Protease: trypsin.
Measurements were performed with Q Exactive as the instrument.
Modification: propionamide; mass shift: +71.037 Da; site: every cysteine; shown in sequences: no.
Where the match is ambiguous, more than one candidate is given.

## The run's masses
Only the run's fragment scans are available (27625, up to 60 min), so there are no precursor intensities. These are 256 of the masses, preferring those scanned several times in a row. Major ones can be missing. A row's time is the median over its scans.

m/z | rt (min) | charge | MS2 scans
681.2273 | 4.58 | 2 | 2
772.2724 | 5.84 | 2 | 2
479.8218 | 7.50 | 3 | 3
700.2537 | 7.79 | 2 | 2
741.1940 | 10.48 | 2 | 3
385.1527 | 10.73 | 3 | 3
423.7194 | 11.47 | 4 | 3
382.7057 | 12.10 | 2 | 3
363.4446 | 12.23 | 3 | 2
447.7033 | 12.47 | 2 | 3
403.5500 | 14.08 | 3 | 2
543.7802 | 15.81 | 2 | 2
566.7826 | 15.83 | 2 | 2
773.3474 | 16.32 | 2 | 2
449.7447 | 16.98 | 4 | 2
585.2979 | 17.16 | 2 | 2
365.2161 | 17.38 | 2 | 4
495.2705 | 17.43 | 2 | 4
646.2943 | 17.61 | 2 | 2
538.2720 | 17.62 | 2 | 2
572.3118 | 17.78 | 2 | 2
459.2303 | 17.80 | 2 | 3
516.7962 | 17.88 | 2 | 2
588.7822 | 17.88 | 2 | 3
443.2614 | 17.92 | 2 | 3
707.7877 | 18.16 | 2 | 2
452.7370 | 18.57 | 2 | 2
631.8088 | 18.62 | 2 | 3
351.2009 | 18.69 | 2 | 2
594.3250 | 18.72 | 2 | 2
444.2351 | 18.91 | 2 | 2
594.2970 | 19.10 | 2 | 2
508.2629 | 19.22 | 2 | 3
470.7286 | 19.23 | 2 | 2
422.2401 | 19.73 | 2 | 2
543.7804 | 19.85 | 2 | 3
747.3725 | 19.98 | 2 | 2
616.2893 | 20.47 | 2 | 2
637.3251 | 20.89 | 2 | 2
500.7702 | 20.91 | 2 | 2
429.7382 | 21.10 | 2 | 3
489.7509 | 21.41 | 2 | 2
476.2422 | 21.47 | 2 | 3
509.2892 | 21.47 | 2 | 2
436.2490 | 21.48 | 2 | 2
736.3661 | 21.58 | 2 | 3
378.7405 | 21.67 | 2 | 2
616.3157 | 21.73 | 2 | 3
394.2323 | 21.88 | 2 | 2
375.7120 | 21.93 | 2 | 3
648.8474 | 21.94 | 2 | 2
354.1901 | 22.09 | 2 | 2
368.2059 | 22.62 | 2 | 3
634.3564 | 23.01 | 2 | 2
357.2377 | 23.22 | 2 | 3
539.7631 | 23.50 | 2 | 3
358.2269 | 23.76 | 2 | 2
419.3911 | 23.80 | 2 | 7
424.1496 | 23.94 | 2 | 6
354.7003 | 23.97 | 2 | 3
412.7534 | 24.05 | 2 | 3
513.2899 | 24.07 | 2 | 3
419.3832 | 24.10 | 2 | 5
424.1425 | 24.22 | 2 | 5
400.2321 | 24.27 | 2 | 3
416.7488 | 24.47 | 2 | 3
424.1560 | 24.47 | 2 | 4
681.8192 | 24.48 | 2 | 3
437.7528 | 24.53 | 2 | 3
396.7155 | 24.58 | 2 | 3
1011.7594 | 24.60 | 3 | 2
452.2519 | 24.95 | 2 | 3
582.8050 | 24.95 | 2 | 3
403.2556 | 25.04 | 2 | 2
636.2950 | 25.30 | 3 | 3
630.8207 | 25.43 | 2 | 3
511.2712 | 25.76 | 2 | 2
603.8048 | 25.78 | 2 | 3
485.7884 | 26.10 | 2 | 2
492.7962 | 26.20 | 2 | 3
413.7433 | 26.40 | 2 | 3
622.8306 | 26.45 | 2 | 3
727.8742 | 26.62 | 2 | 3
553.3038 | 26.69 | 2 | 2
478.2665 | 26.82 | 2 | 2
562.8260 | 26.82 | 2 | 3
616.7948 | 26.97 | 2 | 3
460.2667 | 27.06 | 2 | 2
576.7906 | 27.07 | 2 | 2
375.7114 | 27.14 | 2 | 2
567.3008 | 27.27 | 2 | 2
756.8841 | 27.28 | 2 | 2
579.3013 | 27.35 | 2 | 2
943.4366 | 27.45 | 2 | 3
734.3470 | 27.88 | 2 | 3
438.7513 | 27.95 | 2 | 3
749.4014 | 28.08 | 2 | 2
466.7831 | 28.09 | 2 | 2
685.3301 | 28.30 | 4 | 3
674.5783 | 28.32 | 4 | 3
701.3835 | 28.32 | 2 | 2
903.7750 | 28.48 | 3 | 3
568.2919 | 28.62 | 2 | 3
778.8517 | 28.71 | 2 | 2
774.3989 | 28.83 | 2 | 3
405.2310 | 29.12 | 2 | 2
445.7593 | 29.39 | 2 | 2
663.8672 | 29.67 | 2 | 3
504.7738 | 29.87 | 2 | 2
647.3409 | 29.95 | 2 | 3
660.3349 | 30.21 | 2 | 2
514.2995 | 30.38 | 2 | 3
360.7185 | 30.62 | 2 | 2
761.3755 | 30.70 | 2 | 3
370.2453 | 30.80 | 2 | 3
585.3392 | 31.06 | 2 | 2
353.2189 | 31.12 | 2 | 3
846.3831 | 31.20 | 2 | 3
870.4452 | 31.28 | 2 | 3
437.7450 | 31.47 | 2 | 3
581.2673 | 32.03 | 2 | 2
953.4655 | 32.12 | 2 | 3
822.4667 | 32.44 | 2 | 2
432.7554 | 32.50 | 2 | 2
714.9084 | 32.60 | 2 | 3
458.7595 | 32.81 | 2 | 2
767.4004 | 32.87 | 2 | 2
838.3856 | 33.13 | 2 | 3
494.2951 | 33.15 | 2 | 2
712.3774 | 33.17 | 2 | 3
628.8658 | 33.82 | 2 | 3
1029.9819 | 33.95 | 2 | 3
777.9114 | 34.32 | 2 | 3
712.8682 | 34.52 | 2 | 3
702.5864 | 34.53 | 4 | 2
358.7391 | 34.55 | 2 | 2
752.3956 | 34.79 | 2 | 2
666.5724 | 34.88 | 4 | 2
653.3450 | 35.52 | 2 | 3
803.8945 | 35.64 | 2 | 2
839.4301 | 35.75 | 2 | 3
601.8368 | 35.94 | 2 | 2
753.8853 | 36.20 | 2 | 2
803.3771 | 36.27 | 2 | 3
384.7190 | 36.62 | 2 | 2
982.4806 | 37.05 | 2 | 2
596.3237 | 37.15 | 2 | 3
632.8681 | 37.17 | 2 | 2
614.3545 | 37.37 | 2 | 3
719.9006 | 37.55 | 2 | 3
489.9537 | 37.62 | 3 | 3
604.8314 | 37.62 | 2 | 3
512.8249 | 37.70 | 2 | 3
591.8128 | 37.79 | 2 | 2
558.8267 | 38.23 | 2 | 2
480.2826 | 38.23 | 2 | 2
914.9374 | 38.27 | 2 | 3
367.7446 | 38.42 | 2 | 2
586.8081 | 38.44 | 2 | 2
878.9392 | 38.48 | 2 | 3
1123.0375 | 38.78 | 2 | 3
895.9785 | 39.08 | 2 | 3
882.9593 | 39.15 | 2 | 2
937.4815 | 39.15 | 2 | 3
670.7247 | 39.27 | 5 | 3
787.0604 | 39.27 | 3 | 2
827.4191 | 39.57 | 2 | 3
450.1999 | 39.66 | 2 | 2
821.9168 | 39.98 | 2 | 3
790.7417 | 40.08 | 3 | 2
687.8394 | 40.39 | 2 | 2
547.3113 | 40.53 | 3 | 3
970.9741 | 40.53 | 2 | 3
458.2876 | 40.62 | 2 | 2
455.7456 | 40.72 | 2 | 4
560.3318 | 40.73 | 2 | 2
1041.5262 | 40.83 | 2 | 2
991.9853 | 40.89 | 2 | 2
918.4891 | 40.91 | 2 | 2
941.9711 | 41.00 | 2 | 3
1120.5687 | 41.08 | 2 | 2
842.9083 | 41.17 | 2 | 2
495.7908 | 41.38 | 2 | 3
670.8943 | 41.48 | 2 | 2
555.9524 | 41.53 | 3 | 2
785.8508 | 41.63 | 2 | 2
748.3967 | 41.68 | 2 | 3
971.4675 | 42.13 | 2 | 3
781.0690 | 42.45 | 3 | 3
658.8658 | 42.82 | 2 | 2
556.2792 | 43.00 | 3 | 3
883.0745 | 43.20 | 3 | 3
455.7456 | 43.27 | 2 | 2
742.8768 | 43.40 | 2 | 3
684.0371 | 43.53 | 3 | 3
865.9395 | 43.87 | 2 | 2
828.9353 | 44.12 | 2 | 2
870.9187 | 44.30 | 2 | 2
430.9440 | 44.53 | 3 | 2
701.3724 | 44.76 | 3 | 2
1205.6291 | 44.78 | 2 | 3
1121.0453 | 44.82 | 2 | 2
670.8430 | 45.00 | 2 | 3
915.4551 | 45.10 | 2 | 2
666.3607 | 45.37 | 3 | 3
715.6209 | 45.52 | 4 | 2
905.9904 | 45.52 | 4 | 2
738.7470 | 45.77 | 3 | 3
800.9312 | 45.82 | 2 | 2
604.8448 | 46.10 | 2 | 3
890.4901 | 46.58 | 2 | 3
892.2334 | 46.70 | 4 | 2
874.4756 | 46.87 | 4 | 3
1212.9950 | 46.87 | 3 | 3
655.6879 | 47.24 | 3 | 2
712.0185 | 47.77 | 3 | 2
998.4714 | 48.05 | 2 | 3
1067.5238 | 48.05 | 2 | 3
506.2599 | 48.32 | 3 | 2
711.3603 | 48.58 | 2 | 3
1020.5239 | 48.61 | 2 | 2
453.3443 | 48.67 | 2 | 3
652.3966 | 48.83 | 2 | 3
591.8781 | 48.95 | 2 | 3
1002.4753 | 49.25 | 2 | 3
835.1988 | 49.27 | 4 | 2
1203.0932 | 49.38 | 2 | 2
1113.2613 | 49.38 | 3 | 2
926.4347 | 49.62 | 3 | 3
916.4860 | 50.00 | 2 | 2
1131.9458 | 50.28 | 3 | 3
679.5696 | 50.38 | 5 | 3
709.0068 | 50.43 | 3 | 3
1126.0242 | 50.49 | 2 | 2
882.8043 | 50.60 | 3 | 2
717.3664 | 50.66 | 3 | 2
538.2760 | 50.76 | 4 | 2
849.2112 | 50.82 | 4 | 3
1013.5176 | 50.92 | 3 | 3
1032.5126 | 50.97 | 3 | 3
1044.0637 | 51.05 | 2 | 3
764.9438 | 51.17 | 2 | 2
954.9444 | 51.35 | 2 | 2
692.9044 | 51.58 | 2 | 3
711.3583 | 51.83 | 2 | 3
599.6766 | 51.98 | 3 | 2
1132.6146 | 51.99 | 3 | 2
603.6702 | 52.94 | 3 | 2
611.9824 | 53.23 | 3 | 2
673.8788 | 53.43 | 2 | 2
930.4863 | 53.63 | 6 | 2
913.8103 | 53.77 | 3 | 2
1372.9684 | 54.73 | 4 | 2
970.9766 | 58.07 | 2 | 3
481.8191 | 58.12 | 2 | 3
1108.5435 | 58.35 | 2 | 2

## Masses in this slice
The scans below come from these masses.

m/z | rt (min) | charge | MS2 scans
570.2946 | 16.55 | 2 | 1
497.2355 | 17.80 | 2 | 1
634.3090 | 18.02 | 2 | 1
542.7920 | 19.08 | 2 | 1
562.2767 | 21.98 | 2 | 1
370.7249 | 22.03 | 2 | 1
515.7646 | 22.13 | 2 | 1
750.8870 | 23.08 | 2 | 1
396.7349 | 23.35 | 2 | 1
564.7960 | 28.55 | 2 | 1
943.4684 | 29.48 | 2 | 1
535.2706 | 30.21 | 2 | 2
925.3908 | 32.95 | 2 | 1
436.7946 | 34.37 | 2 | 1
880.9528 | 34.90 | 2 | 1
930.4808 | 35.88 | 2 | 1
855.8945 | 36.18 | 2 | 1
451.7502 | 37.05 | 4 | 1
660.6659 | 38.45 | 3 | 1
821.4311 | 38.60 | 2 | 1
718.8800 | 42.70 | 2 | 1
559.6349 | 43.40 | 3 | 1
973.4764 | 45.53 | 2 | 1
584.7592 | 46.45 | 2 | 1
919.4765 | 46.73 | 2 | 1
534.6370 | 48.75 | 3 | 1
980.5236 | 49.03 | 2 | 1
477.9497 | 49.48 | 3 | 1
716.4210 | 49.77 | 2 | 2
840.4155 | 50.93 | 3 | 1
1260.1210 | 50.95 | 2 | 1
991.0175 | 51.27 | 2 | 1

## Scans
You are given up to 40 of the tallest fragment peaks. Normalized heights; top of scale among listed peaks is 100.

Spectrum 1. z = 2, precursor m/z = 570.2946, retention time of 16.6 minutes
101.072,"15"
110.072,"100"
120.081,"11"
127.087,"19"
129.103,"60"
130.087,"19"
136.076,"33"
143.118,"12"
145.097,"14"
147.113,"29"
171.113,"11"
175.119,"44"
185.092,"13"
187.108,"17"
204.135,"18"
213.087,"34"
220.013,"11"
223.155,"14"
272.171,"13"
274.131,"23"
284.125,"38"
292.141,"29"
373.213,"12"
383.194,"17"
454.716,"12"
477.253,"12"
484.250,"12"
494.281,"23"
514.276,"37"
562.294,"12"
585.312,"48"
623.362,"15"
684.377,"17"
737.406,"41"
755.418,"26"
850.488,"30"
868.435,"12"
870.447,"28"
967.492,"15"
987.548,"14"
Call: TAPDAVAPQNR (prob. 0.99)
Fragment matches:
ion	m/z
y1	175.119
y4	514.276
y5	585.312
y6	684.377
y7	755.418
y8	870.447
y9	967.492
y9²⁺	484.250
a2	145.097
int APD	284.125
int PDAV	383.194
imm Q	101.072

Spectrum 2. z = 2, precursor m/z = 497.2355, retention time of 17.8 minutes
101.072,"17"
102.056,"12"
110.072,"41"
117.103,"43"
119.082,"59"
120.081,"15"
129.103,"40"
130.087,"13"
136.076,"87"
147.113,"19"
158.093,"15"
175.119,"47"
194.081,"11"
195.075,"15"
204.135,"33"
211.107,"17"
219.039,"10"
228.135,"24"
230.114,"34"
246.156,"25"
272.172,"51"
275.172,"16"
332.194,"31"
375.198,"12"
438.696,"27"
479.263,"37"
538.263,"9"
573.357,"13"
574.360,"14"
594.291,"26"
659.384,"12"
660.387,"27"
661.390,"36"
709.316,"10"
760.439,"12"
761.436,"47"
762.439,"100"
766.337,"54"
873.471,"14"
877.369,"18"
Call: VQGN[Deamidated]DFGAGK (prob. 0.99)
Fragment matches:
ion	m/z
y1	147.113
y2	204.135
y3	275.172
y4	332.194
y5	479.263
y6	594.291
y7	709.316
y8	766.337
b2	228.135
y1-H2O	129.103
y1-NH3	130.087
y9-NH3	877.369
y9-H2O²⁺	438.696
b2-NH3	211.107
imm Q	101.072
imm F	120.081

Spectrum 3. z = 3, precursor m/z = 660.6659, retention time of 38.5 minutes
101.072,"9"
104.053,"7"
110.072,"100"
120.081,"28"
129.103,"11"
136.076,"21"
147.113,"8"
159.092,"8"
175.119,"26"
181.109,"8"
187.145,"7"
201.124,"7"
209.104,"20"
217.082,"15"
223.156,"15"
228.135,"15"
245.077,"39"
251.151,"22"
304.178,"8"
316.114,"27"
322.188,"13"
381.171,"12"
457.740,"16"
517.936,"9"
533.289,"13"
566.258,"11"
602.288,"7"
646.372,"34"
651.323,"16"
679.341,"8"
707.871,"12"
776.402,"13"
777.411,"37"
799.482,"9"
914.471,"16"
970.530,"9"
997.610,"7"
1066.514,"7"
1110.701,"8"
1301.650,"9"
Call: DEALHLTGTQHMLNLMR (prob. 0.99)
Fragment matches:
ion	m/z
y1	175.119
y4	533.289
y5	646.372
y6	777.411
y7	914.471
y7²⁺	457.740
y11	1301.650
y11²⁺	651.323
y12²⁺	707.871
y13²⁺	776.402
b2	245.077
b3	316.114
b5	566.258
b6	679.341
b10	1066.514
b11²⁺	602.288
a2	217.082
int LH-CO	223.156
int LN	228.135
int LH	251.151
int ALH	322.188
imm Q	101.072
imm M	104.053
imm H	110.072

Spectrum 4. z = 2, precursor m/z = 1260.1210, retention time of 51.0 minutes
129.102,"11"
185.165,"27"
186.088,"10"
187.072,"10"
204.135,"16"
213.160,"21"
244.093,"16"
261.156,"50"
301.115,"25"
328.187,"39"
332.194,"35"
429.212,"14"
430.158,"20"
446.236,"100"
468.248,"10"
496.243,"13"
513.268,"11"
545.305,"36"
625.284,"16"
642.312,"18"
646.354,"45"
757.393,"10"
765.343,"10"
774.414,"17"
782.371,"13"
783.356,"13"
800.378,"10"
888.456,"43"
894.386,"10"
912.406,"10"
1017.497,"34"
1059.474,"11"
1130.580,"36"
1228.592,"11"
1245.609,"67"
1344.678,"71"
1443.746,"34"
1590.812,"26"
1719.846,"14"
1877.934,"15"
Call: LVDANEGTEFVVDLENQTVNAGGK (prob. 0.99)
Fragment matches:
ion	m/z
y2	204.135
y3	261.156
y4	332.194
y5	446.236
y6	545.305
y7	646.354
y8	774.414
y9	888.456
y10	1017.497
y11	1130.580
y12	1245.609
y13	1344.678
y14	1443.746
y15	1590.812
y16	1719.846
y18	1877.934
b2	213.160
b3	328.187
b5	513.268
b6	642.312
b8	800.378
y1-H2O	129.102
y5-NH3	429.212
y12-NH3	1228.592
b5-NH3	496.243
b6-NH3	625.284
b8-H2O	782.371
b8-NH3	783.356
b10-NH3	1059.474
a2	185.165
int AN	186.088
int DA	187.072
int NE	244.093
int DAN	301.115
int DANE	430.158

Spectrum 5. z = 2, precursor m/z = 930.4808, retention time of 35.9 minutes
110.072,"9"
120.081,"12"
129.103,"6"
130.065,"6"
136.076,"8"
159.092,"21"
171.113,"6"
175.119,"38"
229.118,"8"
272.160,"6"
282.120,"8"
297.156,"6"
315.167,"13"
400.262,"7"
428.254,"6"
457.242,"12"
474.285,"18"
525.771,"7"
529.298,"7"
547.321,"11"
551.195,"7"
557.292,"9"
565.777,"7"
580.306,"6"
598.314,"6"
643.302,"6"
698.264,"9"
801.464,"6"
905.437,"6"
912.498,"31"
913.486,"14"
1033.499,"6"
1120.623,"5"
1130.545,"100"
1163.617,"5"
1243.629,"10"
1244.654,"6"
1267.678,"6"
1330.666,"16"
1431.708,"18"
Call: SGIGLTSLPQNEDTLSAR isolated at M+1 (prob. 0.99)
Fragment matches:
ion	m/z
y1	175.119
y5	547.321
y8	905.437
y9	1033.499
y10	1130.545
y10²⁺	565.777
y11	1243.629
y12	1330.666
y13	1431.708
b4	315.167
b5	428.254
b6	529.298
b4-H2O	297.156
int GI	171.113
int GLT	272.160

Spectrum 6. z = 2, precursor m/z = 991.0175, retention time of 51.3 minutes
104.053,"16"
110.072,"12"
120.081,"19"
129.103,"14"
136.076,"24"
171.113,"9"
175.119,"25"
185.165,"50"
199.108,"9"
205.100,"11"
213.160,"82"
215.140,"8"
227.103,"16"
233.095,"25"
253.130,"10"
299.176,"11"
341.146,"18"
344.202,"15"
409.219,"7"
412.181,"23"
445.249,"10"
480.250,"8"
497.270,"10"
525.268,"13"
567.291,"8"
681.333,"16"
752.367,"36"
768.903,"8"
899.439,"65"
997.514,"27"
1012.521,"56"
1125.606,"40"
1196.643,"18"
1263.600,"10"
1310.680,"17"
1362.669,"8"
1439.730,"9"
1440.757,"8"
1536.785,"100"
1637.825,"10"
Call: LVMTPENALLFANSAAYR (prob. 0.99)
Fragment matches:
ion	m/z
y1	175.119
y3	409.219
y5	567.291
y6	681.333
y7	752.367
y8	899.439
y9	1012.521
y10	1125.606
y11	1196.643
y12	1310.680
y13	1439.730
y14	1536.785
y14²⁺	768.903
y15	1637.825
b2	213.160
b3	344.202
b4	445.249
a2	185.165
int TP-CO	171.113
int TP	199.108
int MT-CO	205.100
int PE	227.103
int MT	233.095
int PEN	341.146
int PENA	412.181
int PENAL	525.268
imm M	104.053
imm F	120.081
imm Y	136.076

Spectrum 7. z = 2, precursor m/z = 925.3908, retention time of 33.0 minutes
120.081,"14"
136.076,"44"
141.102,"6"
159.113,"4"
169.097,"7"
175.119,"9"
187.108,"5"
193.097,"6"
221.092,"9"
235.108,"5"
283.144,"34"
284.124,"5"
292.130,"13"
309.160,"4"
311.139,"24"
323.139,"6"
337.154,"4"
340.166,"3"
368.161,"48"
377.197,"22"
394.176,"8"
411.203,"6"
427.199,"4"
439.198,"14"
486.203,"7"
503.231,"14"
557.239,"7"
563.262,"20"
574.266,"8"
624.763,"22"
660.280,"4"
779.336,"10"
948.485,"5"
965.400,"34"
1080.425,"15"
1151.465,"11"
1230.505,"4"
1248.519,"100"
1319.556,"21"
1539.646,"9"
Call: YFGYAPADGETDADMAR (prob. 0.99)
Fragment matches:
ion	m/z
y1	175.119
y3	377.197
y5	563.262
y7	779.336
y9	965.400
y10	1080.425
y11	1151.465
y12	1248.519
y12²⁺	624.763
y13	1319.556
y13²⁺	660.280
y15	1539.646
b2	311.139
b3	368.161
y12-H2O	1230.505
a2	283.144
a3	340.166
int AP-CO	141.102
int AP	169.097
int GY-CO	193.097
int GY	221.092
int YA	235.108
int PAD	284.124
int GYA	292.130
int FGYA	439.198
imm F	120.081
imm Y	136.076

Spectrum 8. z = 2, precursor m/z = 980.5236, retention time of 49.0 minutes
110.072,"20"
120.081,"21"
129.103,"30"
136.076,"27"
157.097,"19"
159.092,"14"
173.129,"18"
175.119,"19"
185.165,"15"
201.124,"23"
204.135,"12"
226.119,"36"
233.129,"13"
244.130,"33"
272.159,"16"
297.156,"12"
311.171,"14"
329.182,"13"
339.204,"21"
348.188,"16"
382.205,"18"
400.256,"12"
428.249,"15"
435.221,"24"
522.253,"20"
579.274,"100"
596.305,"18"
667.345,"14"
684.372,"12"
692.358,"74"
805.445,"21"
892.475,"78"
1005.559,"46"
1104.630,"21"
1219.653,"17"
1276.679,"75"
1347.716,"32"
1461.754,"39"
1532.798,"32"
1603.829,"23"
Call: GVSLAANAGDVISIIGSSGSGK (prob. 0.99)
Fragment matches:
ion	m/z
y2	204.135
y4	348.188
y5	435.221
y6	522.253
y7	579.274
y8	692.358
y9	805.445
y10	892.475
y11	1005.559
y12	1104.630
y13	1219.653
y14	1276.679
y15	1347.716
y16	1461.754
y17	1532.798
y18	1603.829
b2	157.097
b3	244.130
b5	428.249
b8	684.372
b3-H2O	226.119
b4-H2O	339.204
b7-NH3	596.305
b8-NH3	667.345
a2	129.103
a5	400.256
int SL-CO	173.129
int SL	201.124
int SLA	272.159

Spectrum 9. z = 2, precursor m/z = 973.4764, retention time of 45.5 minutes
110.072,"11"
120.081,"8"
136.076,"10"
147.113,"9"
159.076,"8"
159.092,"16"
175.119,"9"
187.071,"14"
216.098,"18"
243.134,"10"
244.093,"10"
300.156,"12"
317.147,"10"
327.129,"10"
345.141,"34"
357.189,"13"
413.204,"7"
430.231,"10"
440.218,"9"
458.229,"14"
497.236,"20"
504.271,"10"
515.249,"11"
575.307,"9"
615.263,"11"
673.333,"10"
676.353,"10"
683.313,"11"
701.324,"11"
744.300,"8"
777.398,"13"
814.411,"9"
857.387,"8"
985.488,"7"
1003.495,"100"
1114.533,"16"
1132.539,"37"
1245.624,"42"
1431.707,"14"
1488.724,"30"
Call: TGGELGWLEPETTADELK (prob. 0.99)
Fragment matches:
ion	m/z
y1	147.113
y4	504.271
y5	575.307
y6	676.353
y7	777.398
y9	1003.495
y10	1132.539
y11	1245.624
y12	1431.707
y13	1488.724
b2	159.076
b3	216.098
b4	345.141
b5	458.229
b6	515.249
b7	701.324
b8	814.411
y9-H2O	985.488
y10-H2O	1114.533
b4-H2O	327.129
b5-H2O	440.218
b6-H2O	497.236
b7-H2O	683.313
a4	317.147
a5	430.231
a7	673.333
int GE	187.071
int EL	243.134
int GGE	244.093
int GEL	300.156
int PETTAD	615.263
imm W	159.092

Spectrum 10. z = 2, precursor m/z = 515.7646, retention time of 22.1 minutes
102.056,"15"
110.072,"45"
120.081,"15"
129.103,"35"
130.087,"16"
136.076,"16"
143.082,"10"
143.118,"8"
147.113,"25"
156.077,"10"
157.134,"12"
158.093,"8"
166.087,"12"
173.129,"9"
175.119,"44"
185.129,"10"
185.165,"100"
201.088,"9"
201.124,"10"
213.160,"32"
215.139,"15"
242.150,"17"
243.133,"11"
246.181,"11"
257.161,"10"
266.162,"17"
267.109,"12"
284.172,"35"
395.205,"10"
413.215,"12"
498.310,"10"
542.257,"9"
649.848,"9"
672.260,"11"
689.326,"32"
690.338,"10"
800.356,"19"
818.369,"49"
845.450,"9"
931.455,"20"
Call: VLEFEEHK (prob. 0.99)
Fragment matches:
ion	m/z
y1	147.113
y2	284.172
y3	413.215
y4	542.257
y5	689.326
y6	818.369
y7	931.455
b2	213.160
y1-H2O	129.103
y1-NH3	130.087
y2-H2O	266.162
y3-H2O	395.205
y6-H2O	800.356
a2	185.165
int LE-CO	215.139
int LE	243.133
int EH	267.109
imm E	102.056
imm H	110.072
imm F	120.081

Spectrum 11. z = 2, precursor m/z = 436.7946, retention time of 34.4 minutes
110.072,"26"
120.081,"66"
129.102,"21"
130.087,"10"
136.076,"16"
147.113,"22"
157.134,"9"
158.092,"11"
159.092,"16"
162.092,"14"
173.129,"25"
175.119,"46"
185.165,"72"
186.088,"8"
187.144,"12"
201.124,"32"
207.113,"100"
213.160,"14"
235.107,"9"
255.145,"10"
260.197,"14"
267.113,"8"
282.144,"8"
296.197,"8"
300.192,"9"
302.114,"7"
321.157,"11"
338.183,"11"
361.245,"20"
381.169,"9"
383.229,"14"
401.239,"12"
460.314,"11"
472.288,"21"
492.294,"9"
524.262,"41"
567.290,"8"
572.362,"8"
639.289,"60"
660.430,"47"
Call: VISIVTLK (prob. 0.99)
Fragment matches:
ion	m/z
y1	147.113
y2	260.197
y3	361.245
y4	460.314
y6	660.430
b2	213.160
b3	300.192
y1-H2O	129.102
y1-NH3	130.087
a2	185.165
int SIVT	401.239

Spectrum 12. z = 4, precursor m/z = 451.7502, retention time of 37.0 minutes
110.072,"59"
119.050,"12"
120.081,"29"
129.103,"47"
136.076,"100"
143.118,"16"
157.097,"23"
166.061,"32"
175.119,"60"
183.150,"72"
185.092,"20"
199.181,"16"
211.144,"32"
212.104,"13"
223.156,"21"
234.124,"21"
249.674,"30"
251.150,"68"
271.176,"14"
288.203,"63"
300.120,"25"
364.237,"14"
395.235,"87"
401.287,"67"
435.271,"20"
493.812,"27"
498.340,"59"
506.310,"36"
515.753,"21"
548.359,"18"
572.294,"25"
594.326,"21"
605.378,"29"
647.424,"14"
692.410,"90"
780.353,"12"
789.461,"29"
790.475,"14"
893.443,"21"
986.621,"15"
Call: IHLTELHPSDYPLLR (prob. 0.99)
Fragment matches:
ion	m/z
y1	175.119
y2	288.203
y3	401.287
y4	498.340
y4²⁺	249.674
b2	251.150
b3	364.237
b5	594.326
b10²⁺	572.294
y2-NH3	271.176
a2	223.156
int PS-CO	157.097
int PL-CO	183.150
int PS	185.092
int PL	211.144
int PSD	300.120
imm H	110.072
imm Y	136.076

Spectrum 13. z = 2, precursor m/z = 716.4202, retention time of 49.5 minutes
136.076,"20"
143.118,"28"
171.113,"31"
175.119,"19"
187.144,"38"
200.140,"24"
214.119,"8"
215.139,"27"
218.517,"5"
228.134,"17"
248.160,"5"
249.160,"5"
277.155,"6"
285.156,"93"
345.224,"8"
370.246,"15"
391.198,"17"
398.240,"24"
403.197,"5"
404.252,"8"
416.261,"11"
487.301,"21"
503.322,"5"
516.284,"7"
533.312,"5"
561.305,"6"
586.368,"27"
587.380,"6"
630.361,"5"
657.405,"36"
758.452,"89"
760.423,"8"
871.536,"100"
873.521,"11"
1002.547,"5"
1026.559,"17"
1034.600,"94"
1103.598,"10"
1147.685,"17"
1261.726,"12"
Call: AVNLYLTAVAAAVR (prob. 0.99)
Fragment matches:
ion	m/z
y1	175.119
y3	345.224
y4	416.261
y5	487.301
y6	586.368
y7	657.405
y8	758.452
y9	871.536
y10	1034.600
y11	1147.685
y12	1261.726
b2	171.113
b3	285.156
b4	398.240
b5	561.305
a2	143.118
a4	370.246
a5	533.312
int LT-CO	187.144
int NL-CO	200.140
int VN	214.119
int LT	215.139
int NL	228.134
int LY-CO	249.160
int LY	277.155
int NLY	391.198
imm Y	136.076

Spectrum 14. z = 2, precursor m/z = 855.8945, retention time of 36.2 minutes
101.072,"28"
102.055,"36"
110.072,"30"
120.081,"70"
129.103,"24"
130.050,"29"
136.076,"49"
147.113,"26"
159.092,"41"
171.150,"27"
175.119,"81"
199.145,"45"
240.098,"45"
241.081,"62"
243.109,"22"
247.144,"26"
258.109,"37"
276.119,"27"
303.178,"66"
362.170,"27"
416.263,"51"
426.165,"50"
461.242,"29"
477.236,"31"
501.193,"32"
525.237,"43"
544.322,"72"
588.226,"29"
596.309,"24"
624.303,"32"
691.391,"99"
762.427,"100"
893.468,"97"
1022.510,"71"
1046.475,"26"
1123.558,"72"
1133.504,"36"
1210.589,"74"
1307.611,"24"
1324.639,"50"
Call: [Acetyl]-SEQNSTEMAFQIQR (prob. 0.95)
Fragment matches:
ion	m/z
y1	175.119
y2	303.178
y3	416.263
y4	544.322
y5	691.391
y6	762.427
y7	893.468
y8	1022.510
y9	1123.558
y10	1210.589
y11	1324.639
b1	130.050
b4	501.193
b5	588.226
y11-NH3	1307.611
b2-H2O	241.081
a1	102.055
int EQ-H2O	240.098
int QN	243.109
int EQ	258.109
imm Q	101.072
imm F	120.081

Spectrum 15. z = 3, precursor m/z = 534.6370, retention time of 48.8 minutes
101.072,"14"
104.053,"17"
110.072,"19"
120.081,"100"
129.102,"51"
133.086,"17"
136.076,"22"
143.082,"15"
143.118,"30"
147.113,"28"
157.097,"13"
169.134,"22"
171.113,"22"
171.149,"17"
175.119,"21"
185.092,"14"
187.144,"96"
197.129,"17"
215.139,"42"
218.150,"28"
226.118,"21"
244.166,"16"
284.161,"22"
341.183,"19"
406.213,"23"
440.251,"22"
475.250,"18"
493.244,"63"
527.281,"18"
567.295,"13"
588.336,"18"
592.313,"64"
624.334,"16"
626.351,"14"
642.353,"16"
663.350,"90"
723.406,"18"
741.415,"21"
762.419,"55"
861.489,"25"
Call: TLSPVSGVVVAVSGMAK (prob. 0.99)
Fragment matches:
ion	m/z
y1	147.113
y2	218.150
y4	406.213
y5	493.244
y6	592.313
y7	663.350
y8	762.419
y9	861.489
b2	215.139
b7	642.353
b8	741.415
y1-H2O	129.102
b2-H2O	197.129
b3-H2O	284.161
b7-H2O	624.334
b8-H2O	723.406
a2	187.144
int VA-CO	143.118
int GV	157.097
int VA	171.113
int SP	185.092
int PVSG	341.183
int PVSGV	440.251
imm M	104.053

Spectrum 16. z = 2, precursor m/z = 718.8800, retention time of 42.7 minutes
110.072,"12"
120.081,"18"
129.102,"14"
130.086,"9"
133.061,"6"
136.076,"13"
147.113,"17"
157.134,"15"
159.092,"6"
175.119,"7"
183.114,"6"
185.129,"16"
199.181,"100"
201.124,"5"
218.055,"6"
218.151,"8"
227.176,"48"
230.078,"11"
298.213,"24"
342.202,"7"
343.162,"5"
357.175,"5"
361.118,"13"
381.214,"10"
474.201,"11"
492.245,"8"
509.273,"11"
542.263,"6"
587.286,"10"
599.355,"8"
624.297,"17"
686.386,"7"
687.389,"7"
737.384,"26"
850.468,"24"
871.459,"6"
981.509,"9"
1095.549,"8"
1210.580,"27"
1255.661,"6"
Call: LIDNMLLDQYAK (prob. 0.99)
Fragment matches:
ion	m/z
y1	147.113
y2	218.151
y3	381.214
y4	509.273
y5	624.297
y6	737.384
y7	850.468
y8	981.509
y9	1095.549
y10	1210.580
b2	227.176
b3	342.202
b5	587.286
y1-H2O	129.102
y1-NH3	130.086
y2-NH3	201.124
y4-NH3	492.245
a2	199.181
int DN	230.078
int IDN	343.162
int LDQ	357.175
int DNM	361.118
int IDNM	474.201
imm Y	136.076

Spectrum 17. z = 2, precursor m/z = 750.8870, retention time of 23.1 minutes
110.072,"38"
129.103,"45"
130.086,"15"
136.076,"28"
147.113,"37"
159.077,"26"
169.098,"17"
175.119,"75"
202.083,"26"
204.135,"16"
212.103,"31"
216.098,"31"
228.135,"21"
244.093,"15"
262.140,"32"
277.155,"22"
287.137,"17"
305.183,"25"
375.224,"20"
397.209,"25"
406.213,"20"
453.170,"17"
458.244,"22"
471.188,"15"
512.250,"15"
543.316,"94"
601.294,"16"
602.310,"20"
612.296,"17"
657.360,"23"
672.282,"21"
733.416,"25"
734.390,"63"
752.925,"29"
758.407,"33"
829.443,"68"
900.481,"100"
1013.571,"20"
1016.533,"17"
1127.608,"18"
Call: ASAGSNLAATNPALDK (prob. 0.99)
Fragment matches:
ion	m/z
y1	147.113
y2	262.140
y3	375.224
y5	543.316
y6	657.360
y7	758.407
y8	829.443
y9	900.481
y10	1013.571
y11	1127.608
b2	159.077
b4	287.137
b7	601.294
y1-H2O	129.103
y1-NH3	130.086
b3-H2O	212.103
b6-NH3	471.188
int PA	169.098
int SN	202.083
int TN	216.098
int NL	228.135
int PALD	397.209

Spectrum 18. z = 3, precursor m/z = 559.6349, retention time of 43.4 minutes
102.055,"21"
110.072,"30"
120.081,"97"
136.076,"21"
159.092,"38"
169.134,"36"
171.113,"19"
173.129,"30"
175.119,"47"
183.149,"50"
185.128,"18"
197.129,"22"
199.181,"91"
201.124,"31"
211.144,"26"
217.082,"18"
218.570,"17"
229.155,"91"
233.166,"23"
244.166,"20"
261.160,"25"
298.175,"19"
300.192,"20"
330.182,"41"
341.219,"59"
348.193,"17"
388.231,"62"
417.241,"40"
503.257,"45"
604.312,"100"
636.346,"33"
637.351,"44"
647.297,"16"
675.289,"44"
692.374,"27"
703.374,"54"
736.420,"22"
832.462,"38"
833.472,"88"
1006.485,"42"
Call: VTFLPISSEVTDVNR (prob. 0.99)
Fragment matches:
ion	m/z
y1	175.119
y3	388.231
y4	503.257
y6	703.374
y9	1006.485
b2	201.124
b3	348.193
b3-H2O	330.182
a2	173.129
int PIS	298.175
imm E	102.055
imm F	120.081

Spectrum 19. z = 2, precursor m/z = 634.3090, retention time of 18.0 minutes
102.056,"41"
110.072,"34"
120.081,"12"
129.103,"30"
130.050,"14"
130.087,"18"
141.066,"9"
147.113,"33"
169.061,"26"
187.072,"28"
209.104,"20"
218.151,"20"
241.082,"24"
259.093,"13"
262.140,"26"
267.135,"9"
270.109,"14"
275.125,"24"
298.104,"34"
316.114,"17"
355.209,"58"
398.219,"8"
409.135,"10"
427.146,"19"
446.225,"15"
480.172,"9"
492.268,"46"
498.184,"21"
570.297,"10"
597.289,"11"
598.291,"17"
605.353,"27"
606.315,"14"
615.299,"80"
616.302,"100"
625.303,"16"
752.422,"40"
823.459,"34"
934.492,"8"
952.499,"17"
Call: EGEEAFIHHAK (prob. 0.99)
Fragment matches:
ion	m/z
y1	147.113
y2	218.151
y3	355.209
y4	492.268
y5	605.353
y6	752.422
y7	823.459
y8	952.499
b2	187.072
b3	316.114
y1-H2O	129.103
y1-NH3	130.087
y8-H2O	934.492
b2-H2O	169.061
b3-H2O	298.104
b4-H2O	427.146
b5-H2O	498.184
a1	102.056
precursor-H2O²⁺	625.303
int HA	209.104
int EE-H2O	241.082
int EE	259.093
int HH	275.125
int FIH	398.219
imm H	110.072
imm F	120.081

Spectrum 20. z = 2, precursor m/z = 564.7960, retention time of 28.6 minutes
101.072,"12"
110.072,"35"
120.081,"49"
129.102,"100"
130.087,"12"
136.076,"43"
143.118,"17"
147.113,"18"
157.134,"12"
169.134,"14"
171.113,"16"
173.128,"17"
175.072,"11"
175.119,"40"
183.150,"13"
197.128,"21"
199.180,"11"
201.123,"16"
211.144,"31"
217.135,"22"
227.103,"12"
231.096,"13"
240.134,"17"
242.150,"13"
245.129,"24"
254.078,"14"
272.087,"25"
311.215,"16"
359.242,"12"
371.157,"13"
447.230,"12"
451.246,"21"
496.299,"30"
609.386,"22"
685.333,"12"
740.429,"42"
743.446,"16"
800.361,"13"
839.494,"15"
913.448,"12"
Call: DSSVMLHLAR (prob. 0.99)
Fragment matches:
ion	m/z
y1	175.119
y3	359.242
y4	496.299
y5	609.386
y6	740.429
y7	839.494
b3-H2O	272.087
b4-H2O	371.157
a2	175.072
imm H	110.072

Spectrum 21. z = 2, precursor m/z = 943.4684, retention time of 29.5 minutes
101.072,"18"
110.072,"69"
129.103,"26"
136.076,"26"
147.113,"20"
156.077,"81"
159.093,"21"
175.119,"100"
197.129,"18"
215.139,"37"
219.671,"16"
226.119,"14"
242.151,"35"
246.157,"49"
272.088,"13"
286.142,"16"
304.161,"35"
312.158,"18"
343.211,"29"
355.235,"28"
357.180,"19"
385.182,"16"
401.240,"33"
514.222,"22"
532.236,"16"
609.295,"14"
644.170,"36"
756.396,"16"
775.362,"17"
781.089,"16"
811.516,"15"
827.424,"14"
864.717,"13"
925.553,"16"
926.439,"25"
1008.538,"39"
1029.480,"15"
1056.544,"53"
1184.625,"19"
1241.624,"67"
Call: EISDSLGQLPQQQTDAR (prob. 0.90)
Fragment matches:
ion	m/z
y1	175.119
y2	246.157
y9	1056.544
y11	1241.624
b3-H2O	312.158
b5-H2O	514.222
b9-NH3	926.439
a2	215.139
int QQQ	385.182
imm Q	101.072

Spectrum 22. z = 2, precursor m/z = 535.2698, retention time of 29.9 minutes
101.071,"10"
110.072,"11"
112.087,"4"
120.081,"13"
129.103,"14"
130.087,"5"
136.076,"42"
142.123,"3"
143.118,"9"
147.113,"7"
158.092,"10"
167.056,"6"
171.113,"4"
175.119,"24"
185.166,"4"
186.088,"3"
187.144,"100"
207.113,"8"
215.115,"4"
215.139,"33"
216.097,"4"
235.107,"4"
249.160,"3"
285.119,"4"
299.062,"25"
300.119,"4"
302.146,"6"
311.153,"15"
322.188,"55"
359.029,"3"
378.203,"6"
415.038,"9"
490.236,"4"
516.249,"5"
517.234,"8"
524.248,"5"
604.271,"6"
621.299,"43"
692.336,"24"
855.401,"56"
Call: TLYAPSDFR (prob. 0.99)
Fragment matches:
ion	m/z
y1	175.119
y2	322.188
y4	524.248
y5	621.299
y5²⁺	311.153
y6	692.336
y7	855.401
b2	215.139
b3	378.203
y1-NH3	158.092
y5-NH3	604.271
y5-H2O²⁺	302.146
a2	187.144
int YA-CO	207.113
int YA	235.107
int PSD	300.119
imm R-NH3	112.087
imm F	120.081
imm Y	136.076

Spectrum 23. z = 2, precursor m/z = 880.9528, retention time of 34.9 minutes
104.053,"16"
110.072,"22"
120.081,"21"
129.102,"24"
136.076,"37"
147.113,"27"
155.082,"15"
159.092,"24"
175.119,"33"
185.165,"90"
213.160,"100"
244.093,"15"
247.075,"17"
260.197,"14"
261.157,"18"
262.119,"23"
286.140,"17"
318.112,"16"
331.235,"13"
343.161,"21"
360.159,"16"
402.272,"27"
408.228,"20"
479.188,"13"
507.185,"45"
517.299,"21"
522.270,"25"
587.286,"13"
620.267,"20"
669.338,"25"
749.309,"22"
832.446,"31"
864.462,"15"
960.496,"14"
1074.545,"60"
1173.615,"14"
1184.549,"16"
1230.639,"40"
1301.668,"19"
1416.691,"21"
Call: VLMDAGVNQSEVDAAIK isolated at M+1 (prob. 0.99)
Fragment matches:
ion	m/z
y1	147.113
y2	260.197
y3	331.235
y4	402.272
y5	517.299
y8	832.446
y9	960.496
y10	1074.545
y11	1173.615
y12	1230.639
y13	1301.668
y14	1416.691
b2	213.160
b6	587.286
y1-H2O	129.102
a2	185.165
int DAG	244.093
int MD	247.075
int VDA	286.140
int MDA	318.112
int DAGV	343.161
int LMD	360.159
imm M	104.053

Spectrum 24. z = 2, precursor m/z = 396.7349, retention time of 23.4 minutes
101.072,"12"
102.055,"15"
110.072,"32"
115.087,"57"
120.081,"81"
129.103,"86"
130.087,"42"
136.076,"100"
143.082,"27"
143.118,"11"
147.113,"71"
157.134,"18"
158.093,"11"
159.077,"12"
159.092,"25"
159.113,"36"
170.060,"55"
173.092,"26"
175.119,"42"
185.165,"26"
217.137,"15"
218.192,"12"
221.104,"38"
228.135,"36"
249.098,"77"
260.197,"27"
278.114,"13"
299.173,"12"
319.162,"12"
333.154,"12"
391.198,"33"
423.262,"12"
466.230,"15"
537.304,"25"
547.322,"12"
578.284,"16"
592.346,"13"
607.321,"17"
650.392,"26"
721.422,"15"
Call: AALNYIK (prob. 0.99)
Fragment matches:
ion	m/z
y1	147.113
y2	260.197
y3	423.262
y4	537.304
y5	650.392
y6	721.422
b2	143.082
y1-H2O	129.103
y1-NH3	130.087
a2	115.087
int ALN	299.173
int LNY	391.198
imm Y	136.076

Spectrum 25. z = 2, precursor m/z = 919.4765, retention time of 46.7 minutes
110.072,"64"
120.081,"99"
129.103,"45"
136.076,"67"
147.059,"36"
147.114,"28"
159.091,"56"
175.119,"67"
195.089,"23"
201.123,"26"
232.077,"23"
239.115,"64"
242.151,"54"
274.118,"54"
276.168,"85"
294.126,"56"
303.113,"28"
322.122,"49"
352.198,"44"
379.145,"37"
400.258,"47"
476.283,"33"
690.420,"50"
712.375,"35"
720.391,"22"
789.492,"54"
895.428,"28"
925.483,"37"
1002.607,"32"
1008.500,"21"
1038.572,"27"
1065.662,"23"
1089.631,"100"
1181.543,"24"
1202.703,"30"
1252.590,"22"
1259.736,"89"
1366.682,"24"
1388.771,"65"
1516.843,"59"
Call: FCGAEGLSNVVTLSTLR (prob. 0.99)
Fragment matches:
ion	m/z
y1	175.119
y4	476.283
y6	690.420
y7	789.492
y9	1002.607
y10	1089.631
y11	1202.703
y12	1259.736
y13	1388.771
y15	1516.843
b2	322.122
b3	379.145
a2	294.126
int LS	201.123
int CG	232.077
int CGA	303.113
imm F	120.081

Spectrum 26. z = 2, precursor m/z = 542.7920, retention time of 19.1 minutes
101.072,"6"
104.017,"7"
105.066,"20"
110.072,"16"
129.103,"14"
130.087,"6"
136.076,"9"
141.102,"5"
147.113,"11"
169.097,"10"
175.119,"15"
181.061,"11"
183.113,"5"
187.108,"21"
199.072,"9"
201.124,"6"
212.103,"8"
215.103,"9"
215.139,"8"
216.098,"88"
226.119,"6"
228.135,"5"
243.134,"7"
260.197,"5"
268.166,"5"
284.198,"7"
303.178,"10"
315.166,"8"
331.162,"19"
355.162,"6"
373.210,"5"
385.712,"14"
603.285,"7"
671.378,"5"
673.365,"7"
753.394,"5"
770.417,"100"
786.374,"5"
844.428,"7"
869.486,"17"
Call: SQVPEQIQR (prob. 0.99)
Fragment matches:
ion	m/z
y1	175.119
y2	303.178
y5	673.365
y6	770.417
y6²⁺	385.712
y7	869.486
b2	216.098
b3	315.166
y6-NH3	753.394
b2-NH3	199.072
int QV	228.135
int PEQ	355.162
imm Q	101.072

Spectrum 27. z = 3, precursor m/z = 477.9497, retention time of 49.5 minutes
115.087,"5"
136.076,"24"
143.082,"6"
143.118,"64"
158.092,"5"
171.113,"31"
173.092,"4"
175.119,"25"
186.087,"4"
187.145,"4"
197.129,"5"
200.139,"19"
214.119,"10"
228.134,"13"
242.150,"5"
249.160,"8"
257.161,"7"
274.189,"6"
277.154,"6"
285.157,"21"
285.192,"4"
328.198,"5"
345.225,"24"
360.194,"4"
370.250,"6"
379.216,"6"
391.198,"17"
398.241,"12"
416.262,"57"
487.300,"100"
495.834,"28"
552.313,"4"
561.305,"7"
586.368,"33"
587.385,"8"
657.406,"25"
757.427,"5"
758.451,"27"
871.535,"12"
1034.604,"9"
Same neutral mass as scan 13, in a different charge state and at about the same time. Recurring here: scan 13's y3, y4, y5, y6, y7, y8, y9 and y10.
Call: AVNLYLTAVAAAVR (prob. 0.99)
Fragment matches:
ion	m/z
y1	175.119
y2	274.189
y3	345.225
y4	416.262
y5	487.300
y6	586.368
y7	657.406
y8	758.451
y9	871.535
y10	1034.604
b2	171.113
b3	285.157
b4	398.241
b5	561.305
y1-NH3	158.092
y3-NH3	328.198
b7-H2O	757.427
a2	143.118
a3	257.161
int AA-CO	115.087
int AA	143.082
int TA	173.092
int NL-CO	200.139
int VN	214.119
int NL	228.134
int AVA	242.150
int LY-CO	249.160
int LY	277.154
int NLY	391.198
imm Y	136.076

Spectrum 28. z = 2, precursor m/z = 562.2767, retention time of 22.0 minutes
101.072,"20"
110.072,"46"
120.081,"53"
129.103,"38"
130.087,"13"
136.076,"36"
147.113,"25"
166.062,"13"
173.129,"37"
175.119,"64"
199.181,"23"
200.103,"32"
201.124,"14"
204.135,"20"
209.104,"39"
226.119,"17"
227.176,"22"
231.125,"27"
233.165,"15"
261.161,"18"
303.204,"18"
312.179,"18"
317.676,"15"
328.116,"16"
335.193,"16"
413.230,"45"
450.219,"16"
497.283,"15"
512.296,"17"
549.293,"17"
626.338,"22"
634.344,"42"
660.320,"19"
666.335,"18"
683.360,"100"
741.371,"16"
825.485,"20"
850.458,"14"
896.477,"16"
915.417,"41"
Call: [Gln->pyro-Glu]-QESLGNVTHR (prob. 0.99)
Fragment matches:
ion	m/z
y1	175.119
y2	312.179
y3	413.230
y4	512.296
y5	626.338
y6	683.360
b3	328.116
y6-NH3	666.335
imm Q	101.072
imm H	110.072

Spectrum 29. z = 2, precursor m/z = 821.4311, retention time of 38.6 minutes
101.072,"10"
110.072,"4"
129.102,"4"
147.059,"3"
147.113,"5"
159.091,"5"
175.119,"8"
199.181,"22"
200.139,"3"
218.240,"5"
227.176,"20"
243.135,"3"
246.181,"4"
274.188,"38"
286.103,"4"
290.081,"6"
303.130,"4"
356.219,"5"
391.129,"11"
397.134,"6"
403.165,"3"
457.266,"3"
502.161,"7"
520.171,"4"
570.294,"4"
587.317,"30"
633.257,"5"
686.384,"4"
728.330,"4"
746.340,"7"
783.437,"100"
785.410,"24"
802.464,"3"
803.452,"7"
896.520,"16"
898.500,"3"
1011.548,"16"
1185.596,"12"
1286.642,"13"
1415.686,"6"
Call: LLETCDIPVPTDVR (prob. 0.99)
Fragment matches:
ion	m/z
y1	175.119
y2	274.188
y5	587.317
y6	686.384
y7	783.437
y8	896.520
y9	1011.548
y10	1185.596
y11	1286.642
y12	1415.686
b2	227.176
b3	356.219
b4	457.266
b6	746.340
y5-NH3	570.294
b6-H2O	728.330
a2	199.181
int LE	243.135
int CD	290.081
int TCD	391.129
int CDI	403.165
int ETCD	520.171

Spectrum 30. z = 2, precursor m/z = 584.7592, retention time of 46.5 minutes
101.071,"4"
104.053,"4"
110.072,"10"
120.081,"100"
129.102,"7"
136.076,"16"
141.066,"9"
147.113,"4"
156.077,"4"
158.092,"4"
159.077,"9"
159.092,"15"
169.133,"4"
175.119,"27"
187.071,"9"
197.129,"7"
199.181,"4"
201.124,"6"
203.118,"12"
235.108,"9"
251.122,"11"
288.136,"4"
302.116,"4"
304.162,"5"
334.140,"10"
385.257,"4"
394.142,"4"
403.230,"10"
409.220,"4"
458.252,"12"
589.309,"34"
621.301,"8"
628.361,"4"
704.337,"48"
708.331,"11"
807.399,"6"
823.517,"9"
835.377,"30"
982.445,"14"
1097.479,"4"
Call: ADFMDWVER (prob. 0.99)
Fragment matches:
ion	m/z
y1	175.119
y2	304.162
y3	403.230
y4	589.309
y5	704.337
y6	835.377
y7	982.445
y8	1097.479
b2	187.071
b3	334.140
y1-NH3	158.092
a2	159.077
int DW	302.116
int DFM	394.142
imm M	104.053
imm F	120.081
imm W	159.092

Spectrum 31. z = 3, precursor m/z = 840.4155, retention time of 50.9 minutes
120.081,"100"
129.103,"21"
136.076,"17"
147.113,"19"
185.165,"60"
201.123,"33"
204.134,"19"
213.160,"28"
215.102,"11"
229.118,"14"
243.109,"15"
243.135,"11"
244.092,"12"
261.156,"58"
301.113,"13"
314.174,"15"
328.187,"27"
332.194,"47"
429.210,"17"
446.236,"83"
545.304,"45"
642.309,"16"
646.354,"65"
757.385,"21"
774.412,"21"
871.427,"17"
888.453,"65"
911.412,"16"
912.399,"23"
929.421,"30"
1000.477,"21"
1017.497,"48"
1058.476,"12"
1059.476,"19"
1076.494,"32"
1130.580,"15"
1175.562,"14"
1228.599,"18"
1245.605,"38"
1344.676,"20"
Same neutral mass as scan 4, in a different charge state and at about the same time. The peaks in common include scan 4's y6, y7, y8, y9, y10, y11, y12 and y13.
Call: LVDANEGTEFVVDLENQTVNAGGK (prob. 0.99)
Fragment matches:
ion	m/z
y1	147.113
y2	204.134
y3	261.156
y4	332.194
y5	446.236
y6	545.304
y7	646.354
y8	774.412
y9	888.453
y10	1017.497
y11	1130.580
y12	1245.605
y13	1344.676
b2	213.160
b3	328.187
b6	642.309
b9	929.421
b10	1076.494
b11	1175.562
y1-H2O	129.103
y5-NH3	429.210
y8-NH3	757.385
y9-NH3	871.427
y10-NH3	1000.477
b9-H2O	911.412
b9-NH3	912.399
b10-H2O	1058.476
a2	185.165
int TV	201.123
int VD	215.102
int DL	229.118
int NQ	243.109
int LE	243.135
int NE	244.092
int DAN	301.113
int VVD	314.174
imm F	120.081

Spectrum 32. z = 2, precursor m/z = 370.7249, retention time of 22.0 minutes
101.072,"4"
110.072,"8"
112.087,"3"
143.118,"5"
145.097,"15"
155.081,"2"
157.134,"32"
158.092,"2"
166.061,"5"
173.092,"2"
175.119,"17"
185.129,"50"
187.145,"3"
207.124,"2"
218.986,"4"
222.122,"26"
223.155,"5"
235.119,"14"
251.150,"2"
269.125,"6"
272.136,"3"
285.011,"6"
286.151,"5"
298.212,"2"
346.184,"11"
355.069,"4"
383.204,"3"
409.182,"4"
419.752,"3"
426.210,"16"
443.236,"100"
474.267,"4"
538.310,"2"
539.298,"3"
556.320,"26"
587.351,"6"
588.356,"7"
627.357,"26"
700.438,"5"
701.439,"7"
Call: IALPGNR (prob. 0.90); or LALPGNR (prob. 0.05)
I/L variants: identical fragment masses.
Fragment matches (first sequence):
ion	m/z
y1	175.119
y3	346.184
y4	443.236
y4²⁺	222.122
y5	556.320
y6	627.357
b2	185.129
b3	298.212
y1-NH3	158.092
y2-NH3	272.136
y4-NH3	426.210
y5-NH3	539.298
a2	157.134
int PG	155.081
int PGN	269.125
imm R-NH3	112.087

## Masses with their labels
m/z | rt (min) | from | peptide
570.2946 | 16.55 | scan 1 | TAPDAVAPQNR
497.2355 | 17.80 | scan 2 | VQGN[Deamidated]DFGAGK
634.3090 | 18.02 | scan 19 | EGEEAFIHHAK
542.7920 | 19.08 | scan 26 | SQVPEQIQR
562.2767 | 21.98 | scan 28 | [Gln->pyro-Glu]-QESLGNVTHR
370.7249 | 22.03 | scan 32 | IALPGNR
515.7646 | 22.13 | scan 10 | VLEFEEHK
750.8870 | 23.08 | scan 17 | ASAGSNLAATNPALDK
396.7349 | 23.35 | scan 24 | AALNYIK
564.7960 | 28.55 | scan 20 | DSSVMLHLAR
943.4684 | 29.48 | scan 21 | EISDSLGQLPQQQTDAR
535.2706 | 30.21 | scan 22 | TLYAPSDFR
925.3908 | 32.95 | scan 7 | YFGYAPADGETDADMAR
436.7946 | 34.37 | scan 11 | VISIVTLK
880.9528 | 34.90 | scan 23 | VLMDAGVNQSEVDAAIK isolated at M+1
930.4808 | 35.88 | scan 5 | SGIGLTSLPQNEDTLSAR isolated at M+1
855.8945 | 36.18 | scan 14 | [Acetyl]-SEQNSTEMAFQIQR
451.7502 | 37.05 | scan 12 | IHLTELHPSDYPLLR
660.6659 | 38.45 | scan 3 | DEALHLTGTQHMLNLMR
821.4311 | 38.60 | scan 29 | LLETCDIPVPTDVR
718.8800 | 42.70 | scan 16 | LIDNMLLDQYAK
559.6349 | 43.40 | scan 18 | VTFLPISSEVTDVNR
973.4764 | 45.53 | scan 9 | TGGELGWLEPETTADELK
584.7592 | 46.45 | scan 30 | ADFMDWVER
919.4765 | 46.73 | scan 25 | FCGAEGLSNVVTLSTLR
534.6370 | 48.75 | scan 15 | TLSPVSGVVVAVSGMAK
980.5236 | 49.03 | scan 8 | GVSLAANAGDVISIIGSSGSGK
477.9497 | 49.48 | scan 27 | AVNLYLTAVAAAVR
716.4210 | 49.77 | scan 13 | AVNLYLTAVAAAVR
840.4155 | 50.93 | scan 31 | LVDANEGTEFVVDLENQTVNAGGK
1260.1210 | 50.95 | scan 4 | LVDANEGTEFVVDLENQTVNAGGK
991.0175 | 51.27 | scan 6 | LVMTPENALLFANSAAYR